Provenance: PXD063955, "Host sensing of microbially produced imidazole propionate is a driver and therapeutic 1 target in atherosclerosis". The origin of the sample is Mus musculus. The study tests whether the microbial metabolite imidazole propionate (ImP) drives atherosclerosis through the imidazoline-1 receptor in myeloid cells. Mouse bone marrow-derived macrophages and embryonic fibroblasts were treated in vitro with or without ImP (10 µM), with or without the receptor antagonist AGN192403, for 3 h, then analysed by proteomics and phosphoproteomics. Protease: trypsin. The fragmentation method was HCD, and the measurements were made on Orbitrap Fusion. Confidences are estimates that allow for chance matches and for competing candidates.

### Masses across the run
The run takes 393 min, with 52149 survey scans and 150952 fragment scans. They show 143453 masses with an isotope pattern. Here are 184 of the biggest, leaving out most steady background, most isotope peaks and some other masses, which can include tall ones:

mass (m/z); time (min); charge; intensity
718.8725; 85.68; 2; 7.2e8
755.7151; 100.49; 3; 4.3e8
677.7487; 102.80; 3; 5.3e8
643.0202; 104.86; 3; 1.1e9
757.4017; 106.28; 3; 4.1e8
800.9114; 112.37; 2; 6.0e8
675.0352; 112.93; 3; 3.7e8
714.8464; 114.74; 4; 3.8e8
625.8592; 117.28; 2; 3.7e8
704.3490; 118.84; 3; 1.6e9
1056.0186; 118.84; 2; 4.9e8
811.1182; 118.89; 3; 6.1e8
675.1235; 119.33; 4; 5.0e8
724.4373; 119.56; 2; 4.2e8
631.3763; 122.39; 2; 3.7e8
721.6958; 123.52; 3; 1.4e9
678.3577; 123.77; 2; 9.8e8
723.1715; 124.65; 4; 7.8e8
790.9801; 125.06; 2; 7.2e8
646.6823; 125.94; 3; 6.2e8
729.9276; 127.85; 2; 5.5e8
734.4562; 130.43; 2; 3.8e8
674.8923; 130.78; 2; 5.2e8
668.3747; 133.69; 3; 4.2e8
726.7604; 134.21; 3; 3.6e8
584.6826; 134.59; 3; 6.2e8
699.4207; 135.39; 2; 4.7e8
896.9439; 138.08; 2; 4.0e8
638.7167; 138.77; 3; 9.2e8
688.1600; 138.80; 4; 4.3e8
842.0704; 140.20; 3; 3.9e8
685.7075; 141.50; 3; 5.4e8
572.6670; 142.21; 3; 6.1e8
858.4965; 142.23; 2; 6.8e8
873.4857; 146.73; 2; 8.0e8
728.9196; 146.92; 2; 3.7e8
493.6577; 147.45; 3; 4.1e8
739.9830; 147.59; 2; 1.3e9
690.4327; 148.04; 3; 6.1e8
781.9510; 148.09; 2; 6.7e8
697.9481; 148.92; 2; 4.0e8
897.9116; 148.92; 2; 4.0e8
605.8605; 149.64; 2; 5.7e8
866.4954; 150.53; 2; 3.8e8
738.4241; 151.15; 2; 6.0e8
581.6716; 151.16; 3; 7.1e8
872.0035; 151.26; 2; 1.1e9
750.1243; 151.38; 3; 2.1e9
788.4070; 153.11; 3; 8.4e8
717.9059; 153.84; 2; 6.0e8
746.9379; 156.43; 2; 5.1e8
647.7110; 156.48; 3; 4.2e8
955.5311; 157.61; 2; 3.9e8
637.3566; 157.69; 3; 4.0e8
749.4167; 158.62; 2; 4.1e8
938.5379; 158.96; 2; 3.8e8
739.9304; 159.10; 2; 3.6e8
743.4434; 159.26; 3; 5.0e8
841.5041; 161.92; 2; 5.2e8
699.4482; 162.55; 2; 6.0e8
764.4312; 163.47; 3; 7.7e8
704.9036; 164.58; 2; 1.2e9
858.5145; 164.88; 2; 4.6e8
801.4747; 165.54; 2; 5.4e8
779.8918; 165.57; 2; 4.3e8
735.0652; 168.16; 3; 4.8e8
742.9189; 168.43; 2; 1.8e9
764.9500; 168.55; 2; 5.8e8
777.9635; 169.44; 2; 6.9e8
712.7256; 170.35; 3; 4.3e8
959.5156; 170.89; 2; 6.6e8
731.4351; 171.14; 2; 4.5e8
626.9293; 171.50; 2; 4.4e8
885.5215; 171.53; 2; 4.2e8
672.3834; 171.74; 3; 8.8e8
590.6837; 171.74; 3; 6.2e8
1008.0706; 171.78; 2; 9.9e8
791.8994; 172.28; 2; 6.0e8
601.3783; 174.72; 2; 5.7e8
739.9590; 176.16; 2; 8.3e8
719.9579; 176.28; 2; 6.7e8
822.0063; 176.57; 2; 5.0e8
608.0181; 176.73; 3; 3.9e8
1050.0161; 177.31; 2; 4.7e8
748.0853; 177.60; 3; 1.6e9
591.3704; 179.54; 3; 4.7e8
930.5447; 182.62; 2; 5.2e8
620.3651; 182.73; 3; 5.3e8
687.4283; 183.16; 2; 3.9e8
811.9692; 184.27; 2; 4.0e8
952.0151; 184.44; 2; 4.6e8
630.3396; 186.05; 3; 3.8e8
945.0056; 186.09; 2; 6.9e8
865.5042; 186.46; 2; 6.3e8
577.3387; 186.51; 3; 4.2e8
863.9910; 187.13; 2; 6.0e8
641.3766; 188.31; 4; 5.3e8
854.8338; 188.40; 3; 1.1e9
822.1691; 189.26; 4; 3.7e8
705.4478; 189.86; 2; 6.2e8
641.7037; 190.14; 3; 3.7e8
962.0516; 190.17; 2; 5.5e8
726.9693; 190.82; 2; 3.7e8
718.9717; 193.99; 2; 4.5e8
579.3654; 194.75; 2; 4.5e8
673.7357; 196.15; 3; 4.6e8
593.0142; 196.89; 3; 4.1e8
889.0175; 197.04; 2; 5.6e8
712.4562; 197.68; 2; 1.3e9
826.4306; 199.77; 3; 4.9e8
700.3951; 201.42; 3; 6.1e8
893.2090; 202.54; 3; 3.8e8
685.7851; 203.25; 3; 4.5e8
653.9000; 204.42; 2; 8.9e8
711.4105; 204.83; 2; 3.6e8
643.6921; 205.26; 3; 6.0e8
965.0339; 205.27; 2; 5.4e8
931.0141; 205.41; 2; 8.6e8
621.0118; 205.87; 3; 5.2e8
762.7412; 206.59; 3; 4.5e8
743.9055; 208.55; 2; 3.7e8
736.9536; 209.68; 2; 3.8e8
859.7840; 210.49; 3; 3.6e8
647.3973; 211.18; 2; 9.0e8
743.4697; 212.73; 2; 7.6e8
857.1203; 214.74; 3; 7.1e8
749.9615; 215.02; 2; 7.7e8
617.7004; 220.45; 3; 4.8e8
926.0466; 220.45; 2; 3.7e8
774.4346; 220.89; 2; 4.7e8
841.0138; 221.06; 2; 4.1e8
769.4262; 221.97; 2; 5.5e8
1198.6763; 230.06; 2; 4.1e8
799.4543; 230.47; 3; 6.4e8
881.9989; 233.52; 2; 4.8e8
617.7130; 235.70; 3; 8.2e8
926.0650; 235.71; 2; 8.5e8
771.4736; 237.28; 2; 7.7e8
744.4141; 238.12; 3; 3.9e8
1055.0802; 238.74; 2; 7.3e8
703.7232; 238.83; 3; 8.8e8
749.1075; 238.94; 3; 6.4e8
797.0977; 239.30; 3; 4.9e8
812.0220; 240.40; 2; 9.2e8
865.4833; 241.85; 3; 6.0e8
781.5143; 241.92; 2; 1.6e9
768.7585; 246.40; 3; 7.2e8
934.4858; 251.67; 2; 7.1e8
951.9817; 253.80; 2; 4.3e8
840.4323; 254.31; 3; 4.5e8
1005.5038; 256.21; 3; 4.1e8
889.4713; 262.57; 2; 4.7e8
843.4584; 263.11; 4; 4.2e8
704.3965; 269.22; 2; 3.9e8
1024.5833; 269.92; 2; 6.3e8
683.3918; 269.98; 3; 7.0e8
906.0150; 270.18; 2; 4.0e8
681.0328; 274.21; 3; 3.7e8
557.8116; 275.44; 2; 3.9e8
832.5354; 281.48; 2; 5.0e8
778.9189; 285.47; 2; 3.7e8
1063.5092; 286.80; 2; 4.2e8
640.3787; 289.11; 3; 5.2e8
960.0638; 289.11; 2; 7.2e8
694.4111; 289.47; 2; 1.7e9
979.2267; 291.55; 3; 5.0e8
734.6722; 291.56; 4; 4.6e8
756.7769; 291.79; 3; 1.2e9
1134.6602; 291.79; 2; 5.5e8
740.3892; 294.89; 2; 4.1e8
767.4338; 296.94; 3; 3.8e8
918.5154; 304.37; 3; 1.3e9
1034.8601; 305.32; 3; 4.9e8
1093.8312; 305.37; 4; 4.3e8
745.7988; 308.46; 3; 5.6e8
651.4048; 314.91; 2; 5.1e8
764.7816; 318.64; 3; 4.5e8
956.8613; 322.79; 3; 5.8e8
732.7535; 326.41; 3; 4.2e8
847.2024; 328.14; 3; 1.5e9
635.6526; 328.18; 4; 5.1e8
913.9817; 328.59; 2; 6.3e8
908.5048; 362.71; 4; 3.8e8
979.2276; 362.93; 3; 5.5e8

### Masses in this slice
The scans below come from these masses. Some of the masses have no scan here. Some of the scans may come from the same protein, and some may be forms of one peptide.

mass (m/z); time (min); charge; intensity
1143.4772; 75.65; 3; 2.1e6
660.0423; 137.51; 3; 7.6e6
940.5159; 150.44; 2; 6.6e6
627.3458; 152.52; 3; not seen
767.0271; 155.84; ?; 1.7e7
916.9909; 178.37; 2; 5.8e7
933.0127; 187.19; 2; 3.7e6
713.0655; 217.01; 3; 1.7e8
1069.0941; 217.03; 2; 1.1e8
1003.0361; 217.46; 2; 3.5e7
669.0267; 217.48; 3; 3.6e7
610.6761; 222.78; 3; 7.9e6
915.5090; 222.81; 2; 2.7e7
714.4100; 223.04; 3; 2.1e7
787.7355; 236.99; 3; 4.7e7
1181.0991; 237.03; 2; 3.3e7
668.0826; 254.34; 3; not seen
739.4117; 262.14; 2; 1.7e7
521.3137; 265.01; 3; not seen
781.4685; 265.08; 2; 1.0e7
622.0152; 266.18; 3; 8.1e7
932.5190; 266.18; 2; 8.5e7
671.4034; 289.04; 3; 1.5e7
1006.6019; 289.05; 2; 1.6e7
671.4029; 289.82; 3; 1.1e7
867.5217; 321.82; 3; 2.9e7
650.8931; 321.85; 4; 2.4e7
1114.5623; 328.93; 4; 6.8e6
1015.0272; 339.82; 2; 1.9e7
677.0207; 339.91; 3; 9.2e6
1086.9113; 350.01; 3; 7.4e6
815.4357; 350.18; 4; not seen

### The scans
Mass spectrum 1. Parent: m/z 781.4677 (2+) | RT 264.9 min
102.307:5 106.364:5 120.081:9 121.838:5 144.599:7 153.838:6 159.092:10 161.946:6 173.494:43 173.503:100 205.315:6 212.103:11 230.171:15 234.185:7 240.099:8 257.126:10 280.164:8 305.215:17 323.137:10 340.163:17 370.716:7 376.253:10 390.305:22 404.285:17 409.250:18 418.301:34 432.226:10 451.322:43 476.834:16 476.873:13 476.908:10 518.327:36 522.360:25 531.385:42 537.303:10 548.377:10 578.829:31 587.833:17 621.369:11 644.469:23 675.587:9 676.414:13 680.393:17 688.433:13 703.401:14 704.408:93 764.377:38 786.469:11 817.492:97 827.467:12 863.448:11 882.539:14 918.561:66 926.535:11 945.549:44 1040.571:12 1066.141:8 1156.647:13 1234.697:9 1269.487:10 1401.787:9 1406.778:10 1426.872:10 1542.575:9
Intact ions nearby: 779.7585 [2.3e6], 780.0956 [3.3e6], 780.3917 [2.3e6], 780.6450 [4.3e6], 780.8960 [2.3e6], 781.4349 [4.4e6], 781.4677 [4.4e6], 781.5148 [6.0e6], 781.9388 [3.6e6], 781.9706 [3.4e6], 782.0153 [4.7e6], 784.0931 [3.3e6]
Peak labels: 451.322 (y1) | 522.360 (y2) | 882.539 (y5) | 418.301 (b1) | 680.393 (b3) | 827.467 (b4) | 926.535 (b5) | 1040.571 (b6) | 390.305 (a1) | 120.081 (Imm-F) | 305.215 (cleaved tag)
Proposed peptide: [TMTpro]-LFDFVNAK[TMTpro] (confidence 99%)

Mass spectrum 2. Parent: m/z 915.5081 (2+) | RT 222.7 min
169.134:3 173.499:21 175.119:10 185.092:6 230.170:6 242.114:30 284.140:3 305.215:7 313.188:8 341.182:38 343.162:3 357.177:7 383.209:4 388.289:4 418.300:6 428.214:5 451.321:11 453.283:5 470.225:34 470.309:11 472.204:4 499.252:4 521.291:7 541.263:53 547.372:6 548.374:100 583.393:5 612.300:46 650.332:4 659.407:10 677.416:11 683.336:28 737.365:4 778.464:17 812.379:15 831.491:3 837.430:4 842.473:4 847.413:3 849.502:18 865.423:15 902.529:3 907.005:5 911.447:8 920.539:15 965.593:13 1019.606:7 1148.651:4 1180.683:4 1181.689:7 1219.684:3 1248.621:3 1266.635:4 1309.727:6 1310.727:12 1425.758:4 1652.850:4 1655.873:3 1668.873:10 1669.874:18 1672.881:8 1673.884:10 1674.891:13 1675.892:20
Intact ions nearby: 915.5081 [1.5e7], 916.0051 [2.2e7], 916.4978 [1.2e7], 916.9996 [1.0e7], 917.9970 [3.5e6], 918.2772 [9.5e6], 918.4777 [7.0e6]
Peak labels: 175.119 (y1) | 470.309 (y4) | 583.393 (y5) | 965.593 (y8) | 1180.683 (y10) | 1309.727 (y11) | 521.291 (b2) | 650.332 (b3) | 737.365 (b4) | 865.423 (b5) | 453.283 (y4-NH3) | 847.413 (b5-H2O) | 837.430 (a5) | 305.215 (cleaved tag)
Proposed peptide: [TMTpro]-TDESQPWVLPVVR (confidence 90%)

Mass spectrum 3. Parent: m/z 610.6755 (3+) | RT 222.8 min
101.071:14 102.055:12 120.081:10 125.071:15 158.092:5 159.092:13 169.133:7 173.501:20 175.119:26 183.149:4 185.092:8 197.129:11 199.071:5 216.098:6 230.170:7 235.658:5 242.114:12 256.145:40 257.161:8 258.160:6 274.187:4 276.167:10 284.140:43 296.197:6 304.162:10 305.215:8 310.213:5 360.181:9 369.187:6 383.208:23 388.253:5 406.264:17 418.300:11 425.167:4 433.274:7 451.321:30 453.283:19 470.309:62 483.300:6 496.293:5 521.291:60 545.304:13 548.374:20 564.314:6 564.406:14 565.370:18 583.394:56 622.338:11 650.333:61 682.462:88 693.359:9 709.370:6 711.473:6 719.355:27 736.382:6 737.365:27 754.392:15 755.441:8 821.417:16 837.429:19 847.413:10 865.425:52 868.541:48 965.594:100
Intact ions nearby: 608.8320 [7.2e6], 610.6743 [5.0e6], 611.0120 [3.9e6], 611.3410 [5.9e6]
The same neutral mass as scan 2, at another charge and at about the same time. Recurring here: scan 2's b2, b3, b4, b5, y1, y4, y5 and y8.
Peak labels: 175.119 (y1) | 274.187 (y2) | 470.309 (y4) | 235.658 (y4++) | 583.394 (y5) | 682.462 (y6) | 868.541 (y7) | 965.594 (y8) | 483.300 (y8++) | 406.264 (b1) | 521.291 (b2) | 650.333 (b3) | 737.365 (b4) | 865.425 (b5) | 158.092 (y1-NH3) | 257.161 (y2-NH3) | 453.283 (y4-NH3) | 719.355 (b4-H2O) | 847.413 (b5-H2O) | 622.338 (a3) | 709.370 (a4) | 837.429 (a5) | 169.133 (int PV-CO) | 197.129 (int PV) | 216.098 (int SQ) | 256.145 (int PW-CO) | 284.140 (int PW) | 296.197 (int PVV) | 310.213 (int VLP) | 383.208 (int PWV) | 496.293 (int PWVL) | 101.071 (Imm-Q) | 102.055 (Imm-E) | 159.092 (Imm-W) | 305.215 (cleaved tag)
Proposed peptide: [TMTpro]-TDESQPWVLPVVR (confidence 99%)

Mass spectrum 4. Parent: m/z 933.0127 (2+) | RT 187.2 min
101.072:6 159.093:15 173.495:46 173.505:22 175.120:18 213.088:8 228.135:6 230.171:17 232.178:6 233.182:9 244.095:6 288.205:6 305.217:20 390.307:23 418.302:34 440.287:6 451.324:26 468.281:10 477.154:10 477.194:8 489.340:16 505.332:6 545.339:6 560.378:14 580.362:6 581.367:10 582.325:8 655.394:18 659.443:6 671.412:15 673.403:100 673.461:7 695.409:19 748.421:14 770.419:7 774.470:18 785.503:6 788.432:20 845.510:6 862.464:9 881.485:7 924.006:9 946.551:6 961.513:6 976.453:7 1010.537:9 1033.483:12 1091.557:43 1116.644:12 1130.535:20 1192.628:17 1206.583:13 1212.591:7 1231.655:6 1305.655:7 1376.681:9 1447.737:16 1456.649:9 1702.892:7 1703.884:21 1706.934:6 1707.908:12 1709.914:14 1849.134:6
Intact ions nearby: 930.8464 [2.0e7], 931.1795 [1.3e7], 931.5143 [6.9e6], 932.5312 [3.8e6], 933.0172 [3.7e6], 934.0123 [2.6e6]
Peak labels: 175.120 (y1) | 545.339 (y5) | 673.403 (y6) | 788.432 (y7) | 1091.557 (y10) | 1206.583 (y11) | 1305.655 (y12) | 1376.681 (y13) | 1447.737 (y14) | 418.302 (b1) | 489.340 (b2) | 560.378 (b3) | 659.443 (b4) | 774.470 (b5) | 845.510 (b6) | 946.551 (b7) | 1192.628 (b9) | 655.394 (y6-H2O) | 770.419 (y7-H2O) | 390.307 (a1) | 924.006 (precursor-H2O++) | 228.135 (int QV) | 244.095 (int N[Deamidated]Q) | 101.072 (Imm-Q) | 305.217 (cleaved tag)
Proposed peptide: [TMTpro]-LAAVDATMN[Deamidated]QVLASR (confidence 99%)

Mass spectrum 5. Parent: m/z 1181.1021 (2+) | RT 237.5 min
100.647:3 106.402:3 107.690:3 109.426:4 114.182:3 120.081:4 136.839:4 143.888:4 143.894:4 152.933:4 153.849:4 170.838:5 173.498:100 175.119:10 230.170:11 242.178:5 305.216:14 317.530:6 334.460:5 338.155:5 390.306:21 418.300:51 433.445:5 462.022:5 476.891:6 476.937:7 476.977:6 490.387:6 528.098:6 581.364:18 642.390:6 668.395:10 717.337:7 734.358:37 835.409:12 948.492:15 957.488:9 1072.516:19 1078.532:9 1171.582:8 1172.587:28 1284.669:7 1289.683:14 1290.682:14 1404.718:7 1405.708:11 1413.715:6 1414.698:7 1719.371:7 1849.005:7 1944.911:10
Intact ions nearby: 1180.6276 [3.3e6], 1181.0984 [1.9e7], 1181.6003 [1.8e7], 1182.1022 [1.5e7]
Peak labels: 175.119 (y1) | 734.358 (y6) | 835.409 (y7) | 948.492 (y8) | 1289.683 (y11) | 1404.718 (y12) | 418.300 (b1) | 581.364 (b2) | 668.395 (b3) | 957.488 (b6) | 1072.516 (b7) | 1171.582 (b8) | 1284.669 (b9) | 1413.715 (b10) | 717.337 (y6-NH3) | 390.306 (a1) | 1172.587 (precursor-NH3++) | 120.081 (Imm-F) | 305.216 (cleaved tag) | 1290.682 (y11 M+1)
Proposed peptide: [TMTpro]-LYSSSDDVIELTPSNFNR (confidence 99%)

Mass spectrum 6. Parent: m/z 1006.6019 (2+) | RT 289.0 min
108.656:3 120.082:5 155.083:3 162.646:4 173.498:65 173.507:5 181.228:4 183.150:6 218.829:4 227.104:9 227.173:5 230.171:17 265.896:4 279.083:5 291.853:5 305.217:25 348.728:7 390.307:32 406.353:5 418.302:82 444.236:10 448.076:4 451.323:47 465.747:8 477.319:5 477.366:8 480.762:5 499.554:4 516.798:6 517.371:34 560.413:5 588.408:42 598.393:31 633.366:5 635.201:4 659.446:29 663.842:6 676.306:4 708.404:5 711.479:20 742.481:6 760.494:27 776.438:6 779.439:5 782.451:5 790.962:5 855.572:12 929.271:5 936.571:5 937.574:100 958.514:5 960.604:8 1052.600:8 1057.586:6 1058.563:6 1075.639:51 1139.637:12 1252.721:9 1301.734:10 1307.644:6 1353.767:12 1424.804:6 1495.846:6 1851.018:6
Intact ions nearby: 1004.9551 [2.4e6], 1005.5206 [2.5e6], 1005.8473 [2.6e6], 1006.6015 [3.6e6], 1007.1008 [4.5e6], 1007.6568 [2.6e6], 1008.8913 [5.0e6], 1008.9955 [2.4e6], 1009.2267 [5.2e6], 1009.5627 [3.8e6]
Peak labels: 451.323 (y1) | 598.393 (y2) | 711.479 (y3) | 937.574 (y5) | 1052.600 (y6) | 1139.637 (y7) | 1252.721 (y8) | 1353.767 (y9) | 1424.804 (y10) | 1495.846 (y11) | 418.302 (b1) | 517.371 (b2) | 588.408 (b3) | 659.446 (b4) | 760.494 (b5) | 960.604 (b7) | 1075.639 (b8) | 1301.734 (b10) | 742.481 (b5-H2O) | 855.572 (b6-H2O) | 390.307 (a1) | 560.413 (a3) | 227.104 (int PE) | 120.082 (Imm-F) | 305.217 (cleaved tag)
Proposed peptide: [TMTpro]-IVAATLSDPELFK[TMTpro] (confidence 99%)

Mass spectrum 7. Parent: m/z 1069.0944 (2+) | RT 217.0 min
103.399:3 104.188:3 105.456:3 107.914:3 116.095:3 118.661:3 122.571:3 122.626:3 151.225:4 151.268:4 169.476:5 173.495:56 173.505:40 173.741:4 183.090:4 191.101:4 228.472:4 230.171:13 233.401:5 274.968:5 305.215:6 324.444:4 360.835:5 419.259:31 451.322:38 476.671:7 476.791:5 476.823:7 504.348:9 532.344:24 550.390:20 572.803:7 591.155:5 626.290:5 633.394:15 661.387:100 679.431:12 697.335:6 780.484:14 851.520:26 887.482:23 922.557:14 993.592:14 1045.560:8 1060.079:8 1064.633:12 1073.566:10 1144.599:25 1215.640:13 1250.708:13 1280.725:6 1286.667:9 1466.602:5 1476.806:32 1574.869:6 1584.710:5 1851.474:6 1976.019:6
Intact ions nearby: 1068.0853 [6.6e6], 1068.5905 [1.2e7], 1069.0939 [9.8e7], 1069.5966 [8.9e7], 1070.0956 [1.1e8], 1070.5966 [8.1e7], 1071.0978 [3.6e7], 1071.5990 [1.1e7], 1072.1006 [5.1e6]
Peak labels: 451.322 (y1) | 550.390 (y2) | 679.431 (y3) | 780.484 (y4) | 851.520 (y5) | 922.557 (y6) | 993.592 (y7) | 1064.633 (y8) | 1250.708 (y9) | 1476.806 (y11) | 419.259 (b1) | 532.344 (b2) | 661.387 (b3) | 887.482 (b5) | 1073.566 (b6) | 1144.599 (b7) | 1215.640 (b8) | 1286.667 (b9) | 504.348 (a2) | 633.394 (a3) | 305.215 (cleaved tag)
Proposed peptide: [TMTpro]-NLEPEWAAAATEVK[TMTpro] (confidence 99%)

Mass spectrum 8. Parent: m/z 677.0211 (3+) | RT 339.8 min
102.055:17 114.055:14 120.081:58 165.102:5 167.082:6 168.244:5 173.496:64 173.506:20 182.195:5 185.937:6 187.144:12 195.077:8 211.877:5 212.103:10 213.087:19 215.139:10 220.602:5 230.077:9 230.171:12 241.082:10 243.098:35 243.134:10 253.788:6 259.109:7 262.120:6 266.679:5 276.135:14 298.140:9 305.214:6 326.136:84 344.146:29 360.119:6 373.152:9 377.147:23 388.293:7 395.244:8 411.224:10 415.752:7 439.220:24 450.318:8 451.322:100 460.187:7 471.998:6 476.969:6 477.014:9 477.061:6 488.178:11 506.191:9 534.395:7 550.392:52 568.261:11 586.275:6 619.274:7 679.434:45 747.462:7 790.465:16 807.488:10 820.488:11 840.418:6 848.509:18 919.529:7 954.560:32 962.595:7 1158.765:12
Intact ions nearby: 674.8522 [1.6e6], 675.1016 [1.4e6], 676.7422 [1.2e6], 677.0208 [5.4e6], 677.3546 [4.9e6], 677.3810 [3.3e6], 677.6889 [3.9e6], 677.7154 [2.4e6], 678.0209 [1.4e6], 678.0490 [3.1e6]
Peak labels: 451.322 (y1) | 550.392 (y2) | 679.434 (y3) | 807.488 (y4) | 954.560 (y5) | 114.055 (b1) | 243.098 (b2) | 344.146 (b3) | 586.275 (b5) | 790.465 (y4-NH3) | 395.244 (y4-H2O++) | 326.136 (b3-H2O) | 439.220 (b4-H2O) | 568.261 (b5-H2O) | 187.144 (int TL-CO) | 215.139 (int TL) | 230.077 (int ND) | 243.134 (int LE) | 262.120 (int FN) | 276.135 (int FQ) | 377.147 (int FND) | 506.191 (int EFND) | 102.055 (Imm-E) | 120.081 (Imm-F) | 305.214 (cleaved tag)
Proposed peptide: [Acetyl]-AETLEFNDIFQEVK[TMTpro] (confidence 99%)

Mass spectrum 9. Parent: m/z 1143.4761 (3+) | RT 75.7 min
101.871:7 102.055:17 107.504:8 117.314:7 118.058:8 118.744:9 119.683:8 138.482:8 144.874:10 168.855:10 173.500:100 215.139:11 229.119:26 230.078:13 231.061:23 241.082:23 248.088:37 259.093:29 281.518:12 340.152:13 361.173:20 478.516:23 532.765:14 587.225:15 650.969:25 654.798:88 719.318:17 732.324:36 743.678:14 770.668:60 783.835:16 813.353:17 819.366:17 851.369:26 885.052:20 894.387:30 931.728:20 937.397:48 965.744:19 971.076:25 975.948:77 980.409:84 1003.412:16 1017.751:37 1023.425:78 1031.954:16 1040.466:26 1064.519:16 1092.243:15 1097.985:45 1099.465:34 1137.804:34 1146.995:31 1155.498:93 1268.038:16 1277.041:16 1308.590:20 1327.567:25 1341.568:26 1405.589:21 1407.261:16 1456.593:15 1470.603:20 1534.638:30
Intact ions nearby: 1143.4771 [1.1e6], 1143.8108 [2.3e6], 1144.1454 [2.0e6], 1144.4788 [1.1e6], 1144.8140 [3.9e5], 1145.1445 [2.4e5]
Peak labels: 248.088 (y2) | 361.173 (y3) | 1064.519 (b6) | 532.765 (b6++) | 1308.590 (b8) | 654.798 (b8++) | 719.318 (b9++) | 783.835 (b10++) | 975.948 (b13++) | 1040.466 (b14++) | 1097.985 (b15++) | 1155.498 (b16++) | 1405.589 (b20++) | 1534.638 (b22++) | 230.078 (y2-H2O) | 231.061 (y2-NH3) | 1031.954 (b14-NH3++) | 1146.995 (b16-NH3++) | 1268.038 (b18-NH3++) | 1137.804 (precursor-NH3+++) | 102.055 (Imm-E)
Proposed peptide: [TMTpro]-SREEEEEDEERLDEDDQNEEEEIDN (confidence 90%)

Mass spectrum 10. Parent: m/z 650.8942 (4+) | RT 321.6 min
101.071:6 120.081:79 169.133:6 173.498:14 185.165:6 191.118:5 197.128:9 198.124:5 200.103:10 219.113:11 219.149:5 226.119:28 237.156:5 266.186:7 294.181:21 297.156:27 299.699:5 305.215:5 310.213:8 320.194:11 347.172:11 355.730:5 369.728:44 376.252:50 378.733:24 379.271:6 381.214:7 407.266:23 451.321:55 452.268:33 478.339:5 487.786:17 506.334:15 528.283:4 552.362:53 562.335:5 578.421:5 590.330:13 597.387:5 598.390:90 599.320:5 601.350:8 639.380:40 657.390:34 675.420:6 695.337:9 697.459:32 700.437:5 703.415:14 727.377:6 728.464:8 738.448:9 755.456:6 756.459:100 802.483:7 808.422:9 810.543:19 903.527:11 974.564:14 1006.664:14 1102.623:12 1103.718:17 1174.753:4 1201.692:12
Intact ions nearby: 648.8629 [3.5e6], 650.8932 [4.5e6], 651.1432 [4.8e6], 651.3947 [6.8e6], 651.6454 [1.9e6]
Peak labels: 451.321 (y1) | 598.390 (y2) | 299.699 (y2++) | 697.459 (y3) | 810.543 (y4) | 1006.664 (y6) | 1103.718 (y7) | 552.362 (y7++) | 1174.753 (y8) | 700.437 (y10++) | 376.252 (b1) | 657.390 (b4) | 756.459 (b5) | 903.527 (b6) | 974.564 (b7) | 1102.623 (b8) | 1201.692 (b9) | 639.380 (b4-H2O) | 738.448 (b5-H2O) | 728.464 (a5) | 169.133 (int VP-CO) | 191.118 (int FA-CO) | 197.128 (int VP) | 198.124 (int PQ-CO) | 200.103 (int AQ) | 219.113 (int FA) | 226.119 (int PQ) | 294.181 (int PPV) | 297.156 (int PQA) | 310.213 (int PVL) | 347.172 (int FAQ) | 381.214 (int PPSV) | 407.266 (int PPVL) | 506.334 (int PPVLV) | 528.283 (int PPSVF) | 590.330 (int PQAPPV) | 599.320 (int PPSVFA) | 101.071 (Imm-Q) | 120.081 (Imm-F) | 305.215 (cleaved tag)
Proposed peptide: [TMTpro]-APPSVFAQVPQAPPVLVFK[TMTpro] (confidence 99%)

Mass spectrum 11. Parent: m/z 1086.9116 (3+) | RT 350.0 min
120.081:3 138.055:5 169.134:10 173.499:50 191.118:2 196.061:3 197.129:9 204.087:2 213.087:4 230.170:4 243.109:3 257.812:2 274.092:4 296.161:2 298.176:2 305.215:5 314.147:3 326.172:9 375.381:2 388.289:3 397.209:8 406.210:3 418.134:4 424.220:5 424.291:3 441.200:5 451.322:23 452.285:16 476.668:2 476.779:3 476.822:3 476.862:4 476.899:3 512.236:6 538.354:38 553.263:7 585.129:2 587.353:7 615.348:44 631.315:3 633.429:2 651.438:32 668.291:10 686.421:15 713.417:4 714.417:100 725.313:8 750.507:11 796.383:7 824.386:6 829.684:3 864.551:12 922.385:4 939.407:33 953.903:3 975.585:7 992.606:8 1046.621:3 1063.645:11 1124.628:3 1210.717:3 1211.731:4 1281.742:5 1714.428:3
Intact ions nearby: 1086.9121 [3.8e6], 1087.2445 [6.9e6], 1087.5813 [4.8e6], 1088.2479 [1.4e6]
Peak labels: 451.322 (y1) | 538.354 (y2) | 651.438 (y3) | 750.507 (y4) | 864.551 (y5) | 992.606 (y6) | 1063.645 (y7) | 1210.717 (y8) | 1281.742 (y9) | 452.285 (b1) | 615.348 (b2) | 714.417 (b3) | 633.429 (y3-H2O) | 975.585 (y6-NH3) | 1046.621 (y7-NH3) | 424.291 (a1) | 587.353 (a2) | 686.421 (a3) | 169.134 (int VP-CO) | 197.129 (int VP) | 213.087 (int DP) | 243.109 (int QN) | 296.161 (int PPT) | 314.147 (int AQN) | 326.172 (int PVE) | 397.209 (int PVEA) | 424.220 (int PPTQ) | 441.200 (int DPVE) | 553.263 (int PPTQE) | 668.291 (int PPTQED) | 120.081 (Imm-F) | 305.215 (cleaved tag) | 1211.731 (y8 M+1)
Proposed peptide: [TMTpro]-FYVPPTQEDGVDPVEAFAQNVLSK[TMTpro] (confidence 99%)

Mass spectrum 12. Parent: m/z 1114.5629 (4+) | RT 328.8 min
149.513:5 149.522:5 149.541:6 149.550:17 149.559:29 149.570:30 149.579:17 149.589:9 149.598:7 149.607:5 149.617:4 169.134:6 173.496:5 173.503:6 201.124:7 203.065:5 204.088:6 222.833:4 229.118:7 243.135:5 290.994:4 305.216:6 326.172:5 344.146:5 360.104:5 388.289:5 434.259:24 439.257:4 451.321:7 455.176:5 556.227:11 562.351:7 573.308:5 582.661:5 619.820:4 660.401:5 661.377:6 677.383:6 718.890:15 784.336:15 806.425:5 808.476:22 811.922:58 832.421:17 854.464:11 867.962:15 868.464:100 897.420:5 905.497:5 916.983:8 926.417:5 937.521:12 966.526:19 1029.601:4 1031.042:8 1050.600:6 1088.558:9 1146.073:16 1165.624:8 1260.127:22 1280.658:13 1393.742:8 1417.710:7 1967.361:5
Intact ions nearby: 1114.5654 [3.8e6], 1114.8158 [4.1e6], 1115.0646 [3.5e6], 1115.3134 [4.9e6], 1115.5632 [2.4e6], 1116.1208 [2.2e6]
Peak labels: 808.476 (y4) | 937.521 (y5) | 1050.600 (y6) | 1165.624 (y7) | 1280.658 (y8) | 1393.742 (y9) | 434.259 (b1) | 832.421 (b4) | 661.377 (b6++) | 718.890 (b7++) | 811.922 (b9++) | 868.464 (b10++) | 916.983 (b11++) | 966.526 (b12++) | 1031.042 (b13++) | 1088.558 (b14++) | 1146.073 (b15++) | 1260.127 (b17++) | 1417.710 (b20++) | 243.135 (y2-H2O) | 201.124 (int LS) | 203.065 (int SD) | 229.118 (int VE) | 326.172 (int PVE) | 344.146 (int VED) | 360.104 (int EDD) | 439.257 (int ELPV) | 556.227 (int PVEDD) | 562.351 (int EK[TMTpro]) | 677.383 (int EK[TMTpro]D) | 806.425 (int EK[TMTpro]DE) | 305.216 (cleaved tag)
Proposed peptide: [TMTpro]-EPWDGK[TMTpro]DGELPVEDDIDLSDVELDDLEK[TMTpro]DEL (confidence 99%)

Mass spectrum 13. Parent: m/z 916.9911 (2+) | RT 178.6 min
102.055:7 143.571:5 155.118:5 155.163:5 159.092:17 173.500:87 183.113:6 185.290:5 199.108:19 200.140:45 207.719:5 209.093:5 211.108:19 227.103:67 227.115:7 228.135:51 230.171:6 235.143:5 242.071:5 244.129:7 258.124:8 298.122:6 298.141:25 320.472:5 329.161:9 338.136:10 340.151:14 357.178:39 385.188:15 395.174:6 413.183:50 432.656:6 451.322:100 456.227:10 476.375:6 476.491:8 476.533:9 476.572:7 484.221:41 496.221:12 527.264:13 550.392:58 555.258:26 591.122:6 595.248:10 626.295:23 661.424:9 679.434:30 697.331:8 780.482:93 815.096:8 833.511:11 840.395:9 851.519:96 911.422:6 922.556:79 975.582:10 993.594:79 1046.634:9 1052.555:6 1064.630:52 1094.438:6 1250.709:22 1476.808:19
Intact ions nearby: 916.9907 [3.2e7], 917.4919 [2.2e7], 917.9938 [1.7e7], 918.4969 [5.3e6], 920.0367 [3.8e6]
Compared with scan 7, this peptide measures about 304.21 Da lighter. Recurring here: scan 7's y3, y4, y5, y6, y7, y8, y9 and y11. Moved by the same mass: that scan's b2 to 228.135, b3 to 357.178, b7 to 840.395, b8 to 911.422.
Peak labels: 451.322 (y1) | 550.392 (y2) | 679.434 (y3) | 780.482 (y4) | 851.519 (y5) | 922.556 (y6) | 993.594 (y7) | 1064.630 (y8) | 1250.709 (y9) | 1476.808 (y11) | 228.135 (b2) | 357.178 (b3) | 840.395 (b7) | 911.422 (b8) | 661.424 (y3-H2O) | 833.511 (y5-H2O) | 975.582 (y7-H2O) | 211.108 (b2-NH3) | 340.151 (b3-NH3) | 200.140 (a2) | 199.108 (int EP-CO) | 209.093 (int EP-H2O) | 227.103 (int EP) | 244.129 (int AAT) | 258.124 (int WA) | 329.161 (int WAA) | 395.174 (int PEW-H2O) | 413.183 (int PEW) | 484.221 (int PEWA) | 555.258 (int PEWAA) | 626.295 (int PEWAAA) | 102.055 (Imm-E) | 159.092 (Imm-W)
Proposed peptide: NLEPEWAAAATEVK[TMTpro] (confidence 99%)

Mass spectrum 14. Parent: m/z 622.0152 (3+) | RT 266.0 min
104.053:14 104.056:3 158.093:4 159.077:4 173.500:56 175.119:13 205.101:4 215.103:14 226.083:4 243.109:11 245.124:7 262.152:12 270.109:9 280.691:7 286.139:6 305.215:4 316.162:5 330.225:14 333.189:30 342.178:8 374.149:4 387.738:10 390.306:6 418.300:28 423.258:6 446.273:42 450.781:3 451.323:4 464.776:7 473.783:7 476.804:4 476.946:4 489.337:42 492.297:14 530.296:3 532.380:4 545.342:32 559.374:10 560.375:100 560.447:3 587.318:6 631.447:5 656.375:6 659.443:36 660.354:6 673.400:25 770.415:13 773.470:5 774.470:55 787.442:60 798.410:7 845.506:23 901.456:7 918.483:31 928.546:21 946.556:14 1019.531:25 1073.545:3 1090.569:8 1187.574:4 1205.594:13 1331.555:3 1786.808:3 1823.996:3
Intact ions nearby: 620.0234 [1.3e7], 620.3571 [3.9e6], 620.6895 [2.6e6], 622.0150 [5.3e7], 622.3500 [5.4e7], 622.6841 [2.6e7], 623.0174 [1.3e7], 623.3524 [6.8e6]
Against scan 4, this peptide measures about 0.99 Da lighter. Shared peaks include scan 4's b3, b4, b5, b6, b7, y1, y5 and y6. Shifted by that mass: scan 4's y7 to 787.442, y10 to 1090.569, y11 to 1205.594.
Peak labels: 175.119 (y1) | 262.152 (y2) | 333.189 (y3) | 446.273 (y4) | 545.342 (y5) | 673.400 (y6) | 787.442 (y7) | 918.483 (y8) | 1019.531 (y9) | 1090.569 (y10) | 1205.594 (y11) | 418.300 (b1) | 489.337 (b2) | 560.375 (b3) | 659.443 (b4) | 774.470 (b5) | 845.506 (b6) | 946.556 (b7) | 158.093 (y1-NH3) | 245.124 (y2-NH3) | 316.162 (y3-NH3) | 656.375 (y6-NH3) | 770.415 (y7-NH3) | 901.456 (y8-NH3) | 1073.545 (y10-NH3) | 928.546 (b7-H2O) | 390.306 (a1) | 532.380 (a3) | 631.447 (a4) | 159.077 (int AS) | 215.103 (int VD) | 243.109 (int NQ) | 286.139 (int AVD) | 342.178 (int NQV) | 374.149 (int MNQ) | 104.053 (Imm-M) | 305.215 (cleaved tag)
Proposed peptide: [TMTpro]-LAAVDATMNQVLASR (confidence 99%)

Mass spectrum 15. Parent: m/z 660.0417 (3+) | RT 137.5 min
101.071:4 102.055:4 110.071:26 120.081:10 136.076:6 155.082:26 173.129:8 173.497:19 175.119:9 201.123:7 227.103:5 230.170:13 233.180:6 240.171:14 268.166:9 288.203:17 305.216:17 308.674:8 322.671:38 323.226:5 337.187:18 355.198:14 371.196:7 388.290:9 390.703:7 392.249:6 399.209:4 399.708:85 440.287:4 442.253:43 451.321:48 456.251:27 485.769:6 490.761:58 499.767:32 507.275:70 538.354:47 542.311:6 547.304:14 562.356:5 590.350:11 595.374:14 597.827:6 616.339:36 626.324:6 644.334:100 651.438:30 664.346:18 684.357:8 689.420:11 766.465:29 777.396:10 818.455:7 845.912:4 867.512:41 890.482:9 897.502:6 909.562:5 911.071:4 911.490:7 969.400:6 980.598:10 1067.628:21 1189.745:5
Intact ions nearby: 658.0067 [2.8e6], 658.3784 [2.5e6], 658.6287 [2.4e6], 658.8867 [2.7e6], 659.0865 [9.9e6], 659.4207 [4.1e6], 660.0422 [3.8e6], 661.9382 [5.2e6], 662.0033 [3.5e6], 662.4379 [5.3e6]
Peak labels: 451.321 (y1) | 538.354 (y2) | 651.438 (y3) | 766.465 (y4) | 867.512 (y5) | 980.598 (y6) | 1067.628 (y7) | 392.249 (b1) | 507.275 (b2) | 644.334 (b3) | 322.671 (b3++) | 371.196 (b4++) | 399.708 (b5++) | 911.490 (b6) | 456.251 (b6++) | 499.767 (b7++) | 664.346 (b10++) | 626.324 (b3-H2O) | 390.703 (b5-H2O++) | 490.761 (b7-H2O++) | 547.304 (b8-H2O++) | 597.827 (b9-H2O++) | 616.339 (a3) | 155.082 (int PG) | 173.129 (int IS-CO) | 201.123 (int IS) | 268.166 (int PGI) | 355.198 (int PGIS) | 110.071 (Imm-H) | 305.216 (cleaved tag)
Proposed peptide: [TMTpro]-SDHPGISITDLSK[TMTpro] (confidence 99%)

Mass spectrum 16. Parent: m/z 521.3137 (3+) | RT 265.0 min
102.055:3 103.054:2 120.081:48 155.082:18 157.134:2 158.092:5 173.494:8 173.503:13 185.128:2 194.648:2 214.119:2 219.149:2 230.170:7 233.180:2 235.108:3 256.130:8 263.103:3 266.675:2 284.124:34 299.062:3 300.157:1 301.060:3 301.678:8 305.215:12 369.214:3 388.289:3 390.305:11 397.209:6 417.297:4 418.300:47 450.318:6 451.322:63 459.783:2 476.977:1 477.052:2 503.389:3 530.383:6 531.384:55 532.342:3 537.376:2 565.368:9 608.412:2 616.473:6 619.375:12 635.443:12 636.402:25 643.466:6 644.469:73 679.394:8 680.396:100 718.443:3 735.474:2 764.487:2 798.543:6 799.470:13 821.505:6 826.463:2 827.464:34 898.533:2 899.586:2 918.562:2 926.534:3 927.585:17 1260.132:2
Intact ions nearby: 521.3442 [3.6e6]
The same neutral mass as scan 1, in a different charge state and at about the same time. Recurring here: that scan's b1, b3, b4, b5 and y1.
Peak labels: 451.322 (y1) | 636.402 (y3) | 735.474 (y4) | 418.300 (b1) | 565.368 (b2) | 680.396 (b3) | 827.464 (b4) | 926.534 (b5) | 619.375 (y3-NH3) | 718.443 (y4-NH3) | 390.305 (a1) | 537.376 (a2) | 799.470 (a4) | 898.533 (a5) | 214.119 (int VN) | 235.108 (int FD-CO) | 263.103 (int FD) | 120.081 (Imm-F) | 305.215 (cleaved tag)
Proposed peptide: [TMTpro]-LFDFVNAK[TMTpro] (confidence 99%)

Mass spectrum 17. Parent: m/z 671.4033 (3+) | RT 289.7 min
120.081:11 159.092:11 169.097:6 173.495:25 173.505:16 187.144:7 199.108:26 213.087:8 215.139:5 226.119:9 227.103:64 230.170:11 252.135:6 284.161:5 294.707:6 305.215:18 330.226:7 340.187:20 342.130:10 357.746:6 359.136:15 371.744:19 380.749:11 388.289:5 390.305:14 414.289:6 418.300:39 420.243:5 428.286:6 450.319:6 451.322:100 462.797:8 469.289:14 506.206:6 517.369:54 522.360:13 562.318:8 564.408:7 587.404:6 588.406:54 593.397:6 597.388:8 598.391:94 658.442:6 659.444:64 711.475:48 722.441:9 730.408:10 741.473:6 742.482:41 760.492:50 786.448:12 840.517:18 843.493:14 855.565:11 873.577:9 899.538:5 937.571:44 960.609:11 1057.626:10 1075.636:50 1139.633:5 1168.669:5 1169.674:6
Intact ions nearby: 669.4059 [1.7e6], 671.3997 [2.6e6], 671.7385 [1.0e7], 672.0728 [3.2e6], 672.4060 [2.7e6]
Same neutral mass as scan 6, in a different charge state. Recurring here: that scan's b5, b7, b8, y1, y2, y3, y5 and y7.
Peak labels: 451.322 (y1) | 598.391 (y2) | 711.475 (y3) | 840.517 (y4) | 937.571 (y5) | 469.289 (y5++) | 1139.633 (y7) | 418.300 (b1) | 517.369 (b2) | 588.406 (b3) | 659.444 (b4) | 760.492 (b5) | 873.577 (b6) | 960.609 (b7) | 1075.636 (b8) | 742.482 (b5-H2O) | 855.565 (b6-H2O) | 1057.626 (b8-H2O) | 390.305 (a1) | 187.144 (int TL-CO) | 199.108 (int PE-CO) | 213.087 (int DP) | 215.139 (int TL) | 227.103 (int PE) | 340.187 (int PEL) | 342.130 (int DPE) | 120.081 (Imm-F) | 305.215 (cleaved tag)
Proposed peptide: [TMTpro]-IVAATLSDPELFK[TMTpro] (confidence 99%)

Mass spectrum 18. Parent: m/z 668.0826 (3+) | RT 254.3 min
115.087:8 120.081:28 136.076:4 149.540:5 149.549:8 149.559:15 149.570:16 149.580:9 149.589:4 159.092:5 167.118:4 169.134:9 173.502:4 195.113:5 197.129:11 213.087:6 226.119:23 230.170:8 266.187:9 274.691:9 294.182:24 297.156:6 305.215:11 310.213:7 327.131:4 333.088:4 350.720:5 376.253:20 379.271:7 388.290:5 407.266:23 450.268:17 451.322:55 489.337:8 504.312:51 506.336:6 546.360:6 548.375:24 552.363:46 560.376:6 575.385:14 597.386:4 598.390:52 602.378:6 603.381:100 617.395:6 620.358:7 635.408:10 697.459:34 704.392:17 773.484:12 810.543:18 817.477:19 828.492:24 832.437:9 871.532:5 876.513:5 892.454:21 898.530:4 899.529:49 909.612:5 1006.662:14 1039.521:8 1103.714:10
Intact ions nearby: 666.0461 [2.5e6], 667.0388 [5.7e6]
Relative to scan 10, this peptide measures about 598.32 Da lighter. Shared peaks include that scan's b1, y1, y2, y3, y4, y6, y7 and y7++. Moved by the same mass: that scan's b8 to 504.312 (b2 here), b9 to 603.381 (b3 here).
Peak labels: 451.322 (y1) | 598.390 (y2) | 697.459 (y3) | 810.543 (y4) | 909.612 (y5) | 1006.662 (y6) | 1103.714 (y7) | 552.363 (y7++) | 376.253 (b1) | 504.312 (b2) | 603.381 (b3) | 828.492 (b5) | 899.529 (b6) | 575.385 (a3) | 871.532 (a6) | 167.118 (int PP-CO) | 169.134 (int VP-CO) | 195.113 (int PP) | 197.129 (int VP) | 226.119 (int PQ) | 294.182 (int PPV) | 297.156 (int PQA) | 310.213 (int PVL) | 407.266 (int PPVL) | 506.336 (int PPVLV) | 120.081 (Imm-F) | 305.215 (cleaved tag)
Proposed peptide: [TMTpro]-AQVPQAPPVLVFK[TMTpro] (confidence 99%)

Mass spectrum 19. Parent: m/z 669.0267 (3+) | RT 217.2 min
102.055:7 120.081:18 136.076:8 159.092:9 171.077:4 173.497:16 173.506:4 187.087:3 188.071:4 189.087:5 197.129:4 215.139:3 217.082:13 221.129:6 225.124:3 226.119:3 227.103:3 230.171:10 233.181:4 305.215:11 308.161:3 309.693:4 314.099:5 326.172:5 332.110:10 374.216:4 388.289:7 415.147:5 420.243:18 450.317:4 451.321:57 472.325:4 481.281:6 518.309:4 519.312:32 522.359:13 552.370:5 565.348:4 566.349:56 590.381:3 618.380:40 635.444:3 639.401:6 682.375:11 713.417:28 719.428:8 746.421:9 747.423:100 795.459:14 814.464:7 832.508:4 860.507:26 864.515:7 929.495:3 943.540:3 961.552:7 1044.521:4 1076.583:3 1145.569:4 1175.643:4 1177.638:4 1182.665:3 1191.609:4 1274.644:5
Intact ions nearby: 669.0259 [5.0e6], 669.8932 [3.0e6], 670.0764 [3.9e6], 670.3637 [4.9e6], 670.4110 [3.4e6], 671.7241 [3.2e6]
Peak labels: 451.321 (y1) | 566.349 (y2) | 713.417 (y3) | 814.464 (y4) | 929.495 (y5) | 1044.521 (y6) | 1145.569 (y7) | 420.243 (b1) | 519.312 (b2) | 618.380 (b3) | 747.423 (b4) | 860.507 (b5) | 961.552 (b6) | 1076.583 (b7) | 1191.609 (b8) | 943.540 (b6-H2O) | 1274.644 (b9-H2O) | 590.381 (a3) | 719.428 (a4) | 832.508 (a5) | 189.087 (int TD-CO) | 197.129 (int LT-H2O) | 215.139 (int LT) | 217.082 (int TD) | 314.099 (int TDD-H2O) | 332.110 (int TDD) | 102.055 (Imm-E) | 120.081 (Imm-F) | 305.215 (cleaved tag)
Proposed peptide: [TMTpro]-DVVELTDDTFDK[TMTpro] (confidence 99%)

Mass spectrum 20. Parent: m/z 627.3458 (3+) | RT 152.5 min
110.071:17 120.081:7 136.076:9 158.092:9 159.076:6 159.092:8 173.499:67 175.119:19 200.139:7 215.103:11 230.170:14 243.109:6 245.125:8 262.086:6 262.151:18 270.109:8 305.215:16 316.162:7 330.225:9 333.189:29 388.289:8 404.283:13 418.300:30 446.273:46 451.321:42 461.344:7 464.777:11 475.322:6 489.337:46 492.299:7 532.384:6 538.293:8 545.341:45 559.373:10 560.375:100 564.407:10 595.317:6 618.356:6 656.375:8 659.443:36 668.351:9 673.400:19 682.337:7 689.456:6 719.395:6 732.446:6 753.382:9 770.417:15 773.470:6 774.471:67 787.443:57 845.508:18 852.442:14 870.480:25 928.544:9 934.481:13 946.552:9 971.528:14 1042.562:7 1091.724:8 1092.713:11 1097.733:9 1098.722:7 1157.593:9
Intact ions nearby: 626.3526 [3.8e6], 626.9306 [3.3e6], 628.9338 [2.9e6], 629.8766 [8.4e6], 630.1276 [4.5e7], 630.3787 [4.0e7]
Compared with scan 14, the neutral mass is about 15.99 Da heavier. Recurring here: scan 14's b7, y1, y2, y3, y4, y5, y6 and y7. Shifted by that mass: that scan's y8 to 934.481.
Peak labels: 175.119 (y1) | 262.151 (y2) | 333.189 (y3) | 446.273 (y4) | 545.341 (y5) | 673.400 (y6) | 787.443 (y7) | 934.481 (y8) | 418.300 (b1) | 489.337 (b2) | 560.375 (b3) | 659.443 (b4) | 774.471 (b5) | 845.508 (b6) | 946.552 (b7) | 158.092 (y1-NH3) | 245.125 (y2-NH3) | 316.162 (y3-NH3) | 656.375 (y6-NH3) | 770.417 (y7-NH3) | 870.480 (y8-CH4SO) | 971.528 (y9-CH4SO) | 1042.562 (y10-CH4SO) | 1157.593 (y11-CH4SO) | 928.544 (b7-H2O) | 461.344 (a2) | 532.384 (a3) | 159.076 (int AS) | 215.103 (int VD) | 243.109 (int NQ) | 262.086 (int M[Oxidation]N) | 305.215 (cleaved tag)
Proposed peptide: [TMTpro]-LAAVDATM[Oxidation]NQVLASR (confidence 99%)

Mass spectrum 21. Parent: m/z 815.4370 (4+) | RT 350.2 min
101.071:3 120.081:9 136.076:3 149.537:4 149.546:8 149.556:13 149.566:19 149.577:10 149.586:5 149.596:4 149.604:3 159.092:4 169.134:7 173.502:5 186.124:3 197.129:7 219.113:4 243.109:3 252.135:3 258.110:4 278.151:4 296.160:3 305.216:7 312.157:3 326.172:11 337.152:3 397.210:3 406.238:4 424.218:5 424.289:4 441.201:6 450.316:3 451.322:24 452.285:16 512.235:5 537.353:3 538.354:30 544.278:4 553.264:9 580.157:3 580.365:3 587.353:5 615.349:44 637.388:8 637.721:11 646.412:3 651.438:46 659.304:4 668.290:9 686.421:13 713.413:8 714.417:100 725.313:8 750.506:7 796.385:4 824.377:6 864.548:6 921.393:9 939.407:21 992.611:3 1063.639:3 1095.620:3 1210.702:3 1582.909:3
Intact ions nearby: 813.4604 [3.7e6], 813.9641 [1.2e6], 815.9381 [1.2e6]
Same neutral mass as scan 11, in a different charge state and at about the same time. Shared peaks include scan 11's b3, y1, y2, y3, y4, y5, y6 and y7.
Peak labels: 451.322 (y1) | 538.354 (y2) | 651.438 (y3) | 750.506 (y4) | 864.548 (y5) | 992.611 (y6) | 1063.639 (y7) | 452.285 (b1) | 615.349 (b2) | 714.417 (b3) | 424.289 (a1) | 587.353 (a2) | 686.421 (a3) | 169.134 (int VP-CO) | 197.129 (int VP) | 219.113 (int AF) | 243.109 (int QN) | 258.110 (int QE) | 278.151 (int PPT-H2O) | 296.160 (int PPT) | 312.157 (int VDP) | 326.172 (int PVE) | 397.210 (int PVEA) | 424.218 (int PPTQ) | 441.201 (int DPVE) | 544.278 (int PVEAF) | 553.264 (int PPTQE) | 668.290 (int PPTQED) | 101.071 (Imm-Q) | 120.081 (Imm-F) | 136.076 (Imm-Y) | 305.216 (cleaved tag)
Proposed peptide: [TMTpro]-FYVPPTQEDGVDPVEAFAQNVLSK[TMTpro] (confidence 90%)

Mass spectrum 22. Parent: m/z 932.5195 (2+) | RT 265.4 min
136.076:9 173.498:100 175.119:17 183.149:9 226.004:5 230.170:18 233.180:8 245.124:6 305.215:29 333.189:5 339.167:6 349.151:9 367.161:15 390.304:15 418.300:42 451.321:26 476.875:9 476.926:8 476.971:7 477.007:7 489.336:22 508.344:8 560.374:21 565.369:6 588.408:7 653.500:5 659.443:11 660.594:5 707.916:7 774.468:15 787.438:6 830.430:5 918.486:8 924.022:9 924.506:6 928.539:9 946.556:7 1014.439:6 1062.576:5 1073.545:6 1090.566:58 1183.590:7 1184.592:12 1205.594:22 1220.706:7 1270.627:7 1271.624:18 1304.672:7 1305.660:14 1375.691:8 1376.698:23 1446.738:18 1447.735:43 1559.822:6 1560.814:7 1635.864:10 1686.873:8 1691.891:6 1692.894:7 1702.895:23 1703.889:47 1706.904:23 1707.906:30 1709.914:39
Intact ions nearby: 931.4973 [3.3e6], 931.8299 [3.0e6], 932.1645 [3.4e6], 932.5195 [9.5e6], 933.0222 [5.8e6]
The same neutral mass as scan 14, in a different charge state. The peaks in common include that scan's b5, b7, y1, y3, y7, y8, y10 and y11.
Peak labels: 175.119 (y1) | 333.189 (y3) | 787.438 (y7) | 918.486 (y8) | 1090.566 (y10) | 1205.594 (y11) | 1304.672 (y12) | 1375.691 (y13) | 1446.738 (y14) | 418.300 (b1) | 489.336 (b2) | 560.374 (b3) | 659.443 (b4) | 774.468 (b5) | 946.556 (b7) | 245.124 (y2-NH3) | 1073.545 (y10-NH3) | 928.539 (b7-H2O) | 390.304 (a1) | 305.215 (cleaved tag)
Proposed peptide: [TMTpro]-LAAVDATMNQVLASR (confidence 99%)

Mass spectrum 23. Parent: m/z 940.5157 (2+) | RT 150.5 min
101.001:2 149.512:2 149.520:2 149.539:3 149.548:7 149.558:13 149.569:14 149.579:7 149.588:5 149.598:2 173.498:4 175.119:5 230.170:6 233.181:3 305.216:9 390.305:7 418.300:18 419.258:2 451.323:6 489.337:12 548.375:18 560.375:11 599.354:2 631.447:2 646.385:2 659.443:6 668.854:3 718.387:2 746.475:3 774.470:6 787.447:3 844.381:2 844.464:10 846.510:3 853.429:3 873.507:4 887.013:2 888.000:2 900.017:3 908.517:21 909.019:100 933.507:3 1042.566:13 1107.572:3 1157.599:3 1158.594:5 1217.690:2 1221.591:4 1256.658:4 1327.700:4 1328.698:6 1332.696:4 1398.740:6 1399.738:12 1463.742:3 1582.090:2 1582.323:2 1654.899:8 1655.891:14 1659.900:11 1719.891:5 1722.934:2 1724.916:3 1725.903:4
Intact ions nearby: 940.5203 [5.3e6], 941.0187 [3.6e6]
The same neutral mass as scan 20, at another charge, but 2 min earlier. The peaks in common include scan 20's b1, b2, b3, b4, b5, y1 and y7.
Peak labels: 175.119 (y1) | 787.447 (y7) | 1221.591 (y11) | 418.300 (b1) | 489.337 (b2) | 560.375 (b3) | 659.443 (b4) | 774.470 (b5) | 1042.566 (y10-CH4SO) | 1157.599 (y11-CH4SO) | 1256.658 (y12-CH4SO) | 1327.700 (y13-CH4SO) | 1398.740 (y14-CH4SO) | 390.305 (a1) | 631.447 (a4) | 746.475 (a5) | 908.517 (precursor-CH4SO++) | 305.216 (cleaved tag)
Proposed peptide: [TMTpro]-LAAVDATM[Oxidation]NQVLASR (confidence 99%)

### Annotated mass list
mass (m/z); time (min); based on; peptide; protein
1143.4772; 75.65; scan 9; [TMTpro]-SREEEEEDEERLDEDDQNEEEEIDN; Pole3
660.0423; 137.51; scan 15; [TMTpro]-SDHPGISITDLSK[TMTpro]; Ssrp1
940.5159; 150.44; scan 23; [TMTpro]-LAAVDATM[Oxidation]NQVLASR; a variant or close relative of Pdia6
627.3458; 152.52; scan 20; [TMTpro]-LAAVDATM[Oxidation]NQVLASR; a variant or close relative of Pdia6
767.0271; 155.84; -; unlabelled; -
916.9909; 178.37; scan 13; NLEPEWAAAATEVK[TMTpro]; Pdia6
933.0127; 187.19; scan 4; [TMTpro]-LAAVDATMN[Deamidated]QVLASR; a variant or close relative of Pdia6
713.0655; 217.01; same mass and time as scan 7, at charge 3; [TMTpro]-NLEPEWAAAATEVK[TMTpro]; Pdia6
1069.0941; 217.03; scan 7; [TMTpro]-NLEPEWAAAATEVK[TMTpro]; Pdia6
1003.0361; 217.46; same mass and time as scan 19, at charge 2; [TMTpro]-DVVELTDDTFDK[TMTpro]; Pdia6
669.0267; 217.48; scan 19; [TMTpro]-DVVELTDDTFDK[TMTpro]; Pdia6
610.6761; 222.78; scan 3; [TMTpro]-TDESQPWVLPVVR; Got1
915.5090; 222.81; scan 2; [TMTpro]-TDESQPWVLPVVR; Got1
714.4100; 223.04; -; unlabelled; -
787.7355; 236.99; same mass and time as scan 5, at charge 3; [TMTpro]-LYSSSDDVIELTPSNFNR; Pdia6
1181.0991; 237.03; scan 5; [TMTpro]-LYSSSDDVIELTPSNFNR; Pdia6
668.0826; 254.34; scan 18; [TMTpro]-AQVPQAPPVLVFK[TMTpro]; Got1
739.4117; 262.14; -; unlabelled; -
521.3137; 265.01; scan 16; [TMTpro]-LFDFVNAK[TMTpro]; Ssrp1
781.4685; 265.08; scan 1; [TMTpro]-LFDFVNAK[TMTpro]; Ssrp1
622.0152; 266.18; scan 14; [TMTpro]-LAAVDATMNQVLASR; a variant or close relative of Pdia6
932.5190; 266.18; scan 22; [TMTpro]-LAAVDATMNQVLASR; a variant or close relative of Pdia6
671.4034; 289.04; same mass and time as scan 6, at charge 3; [TMTpro]-IVAATLSDPELFK[TMTpro]; Got1
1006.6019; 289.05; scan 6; [TMTpro]-IVAATLSDPELFK[TMTpro]; Got1
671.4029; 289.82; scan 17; [TMTpro]-IVAATLSDPELFK[TMTpro]; Got1
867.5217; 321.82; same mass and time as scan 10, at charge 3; [TMTpro]-APPSVFAQVPQAPPVLVFK[TMTpro]; Got1
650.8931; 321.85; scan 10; [TMTpro]-APPSVFAQVPQAPPVLVFK[TMTpro]; Got1
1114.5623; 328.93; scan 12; [TMTpro]-EPWDGK[TMTpro]DGELPVEDDIDLSDVELDDLEK[TMTpro]DEL; Pdia6
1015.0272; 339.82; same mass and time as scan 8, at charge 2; [Acetyl]-AETLEFNDIFQEVK[TMTpro]; Ssrp1
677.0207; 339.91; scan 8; [Acetyl]-AETLEFNDIFQEVK[TMTpro]; Ssrp1
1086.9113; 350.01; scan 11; [TMTpro]-FYVPPTQEDGVDPVEAFAQNVLSK[TMTpro]; Ssrp1
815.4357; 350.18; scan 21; [TMTpro]-FYVPPTQEDGVDPVEAFAQNVLSK[TMTpro]; Ssrp1

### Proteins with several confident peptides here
- Scans 1, 8, 11, 15, 16 and 21: 4 peptides of FACT complex subunit SSRP1 (Ssrp1, Q08943). These scans cover residues 2-15, 165-188, 414-421 and 567-579 of its 708 residues.
- Scans 2, 3, 6, 10, 17 and 18: 4 peptides of Aspartate aminotransferase, cytoplasmic (Got1, P05201). These scans cover residues 2-20, 43-55 and 306-318 of its 413 residues.
- Scans 4, 5, 7, 12, 13, 14, 19, 20, 22 and 23: 5 peptides of Protein disulfide-isomerase A6 (Pdia6, Q922R8) or of its close relatives.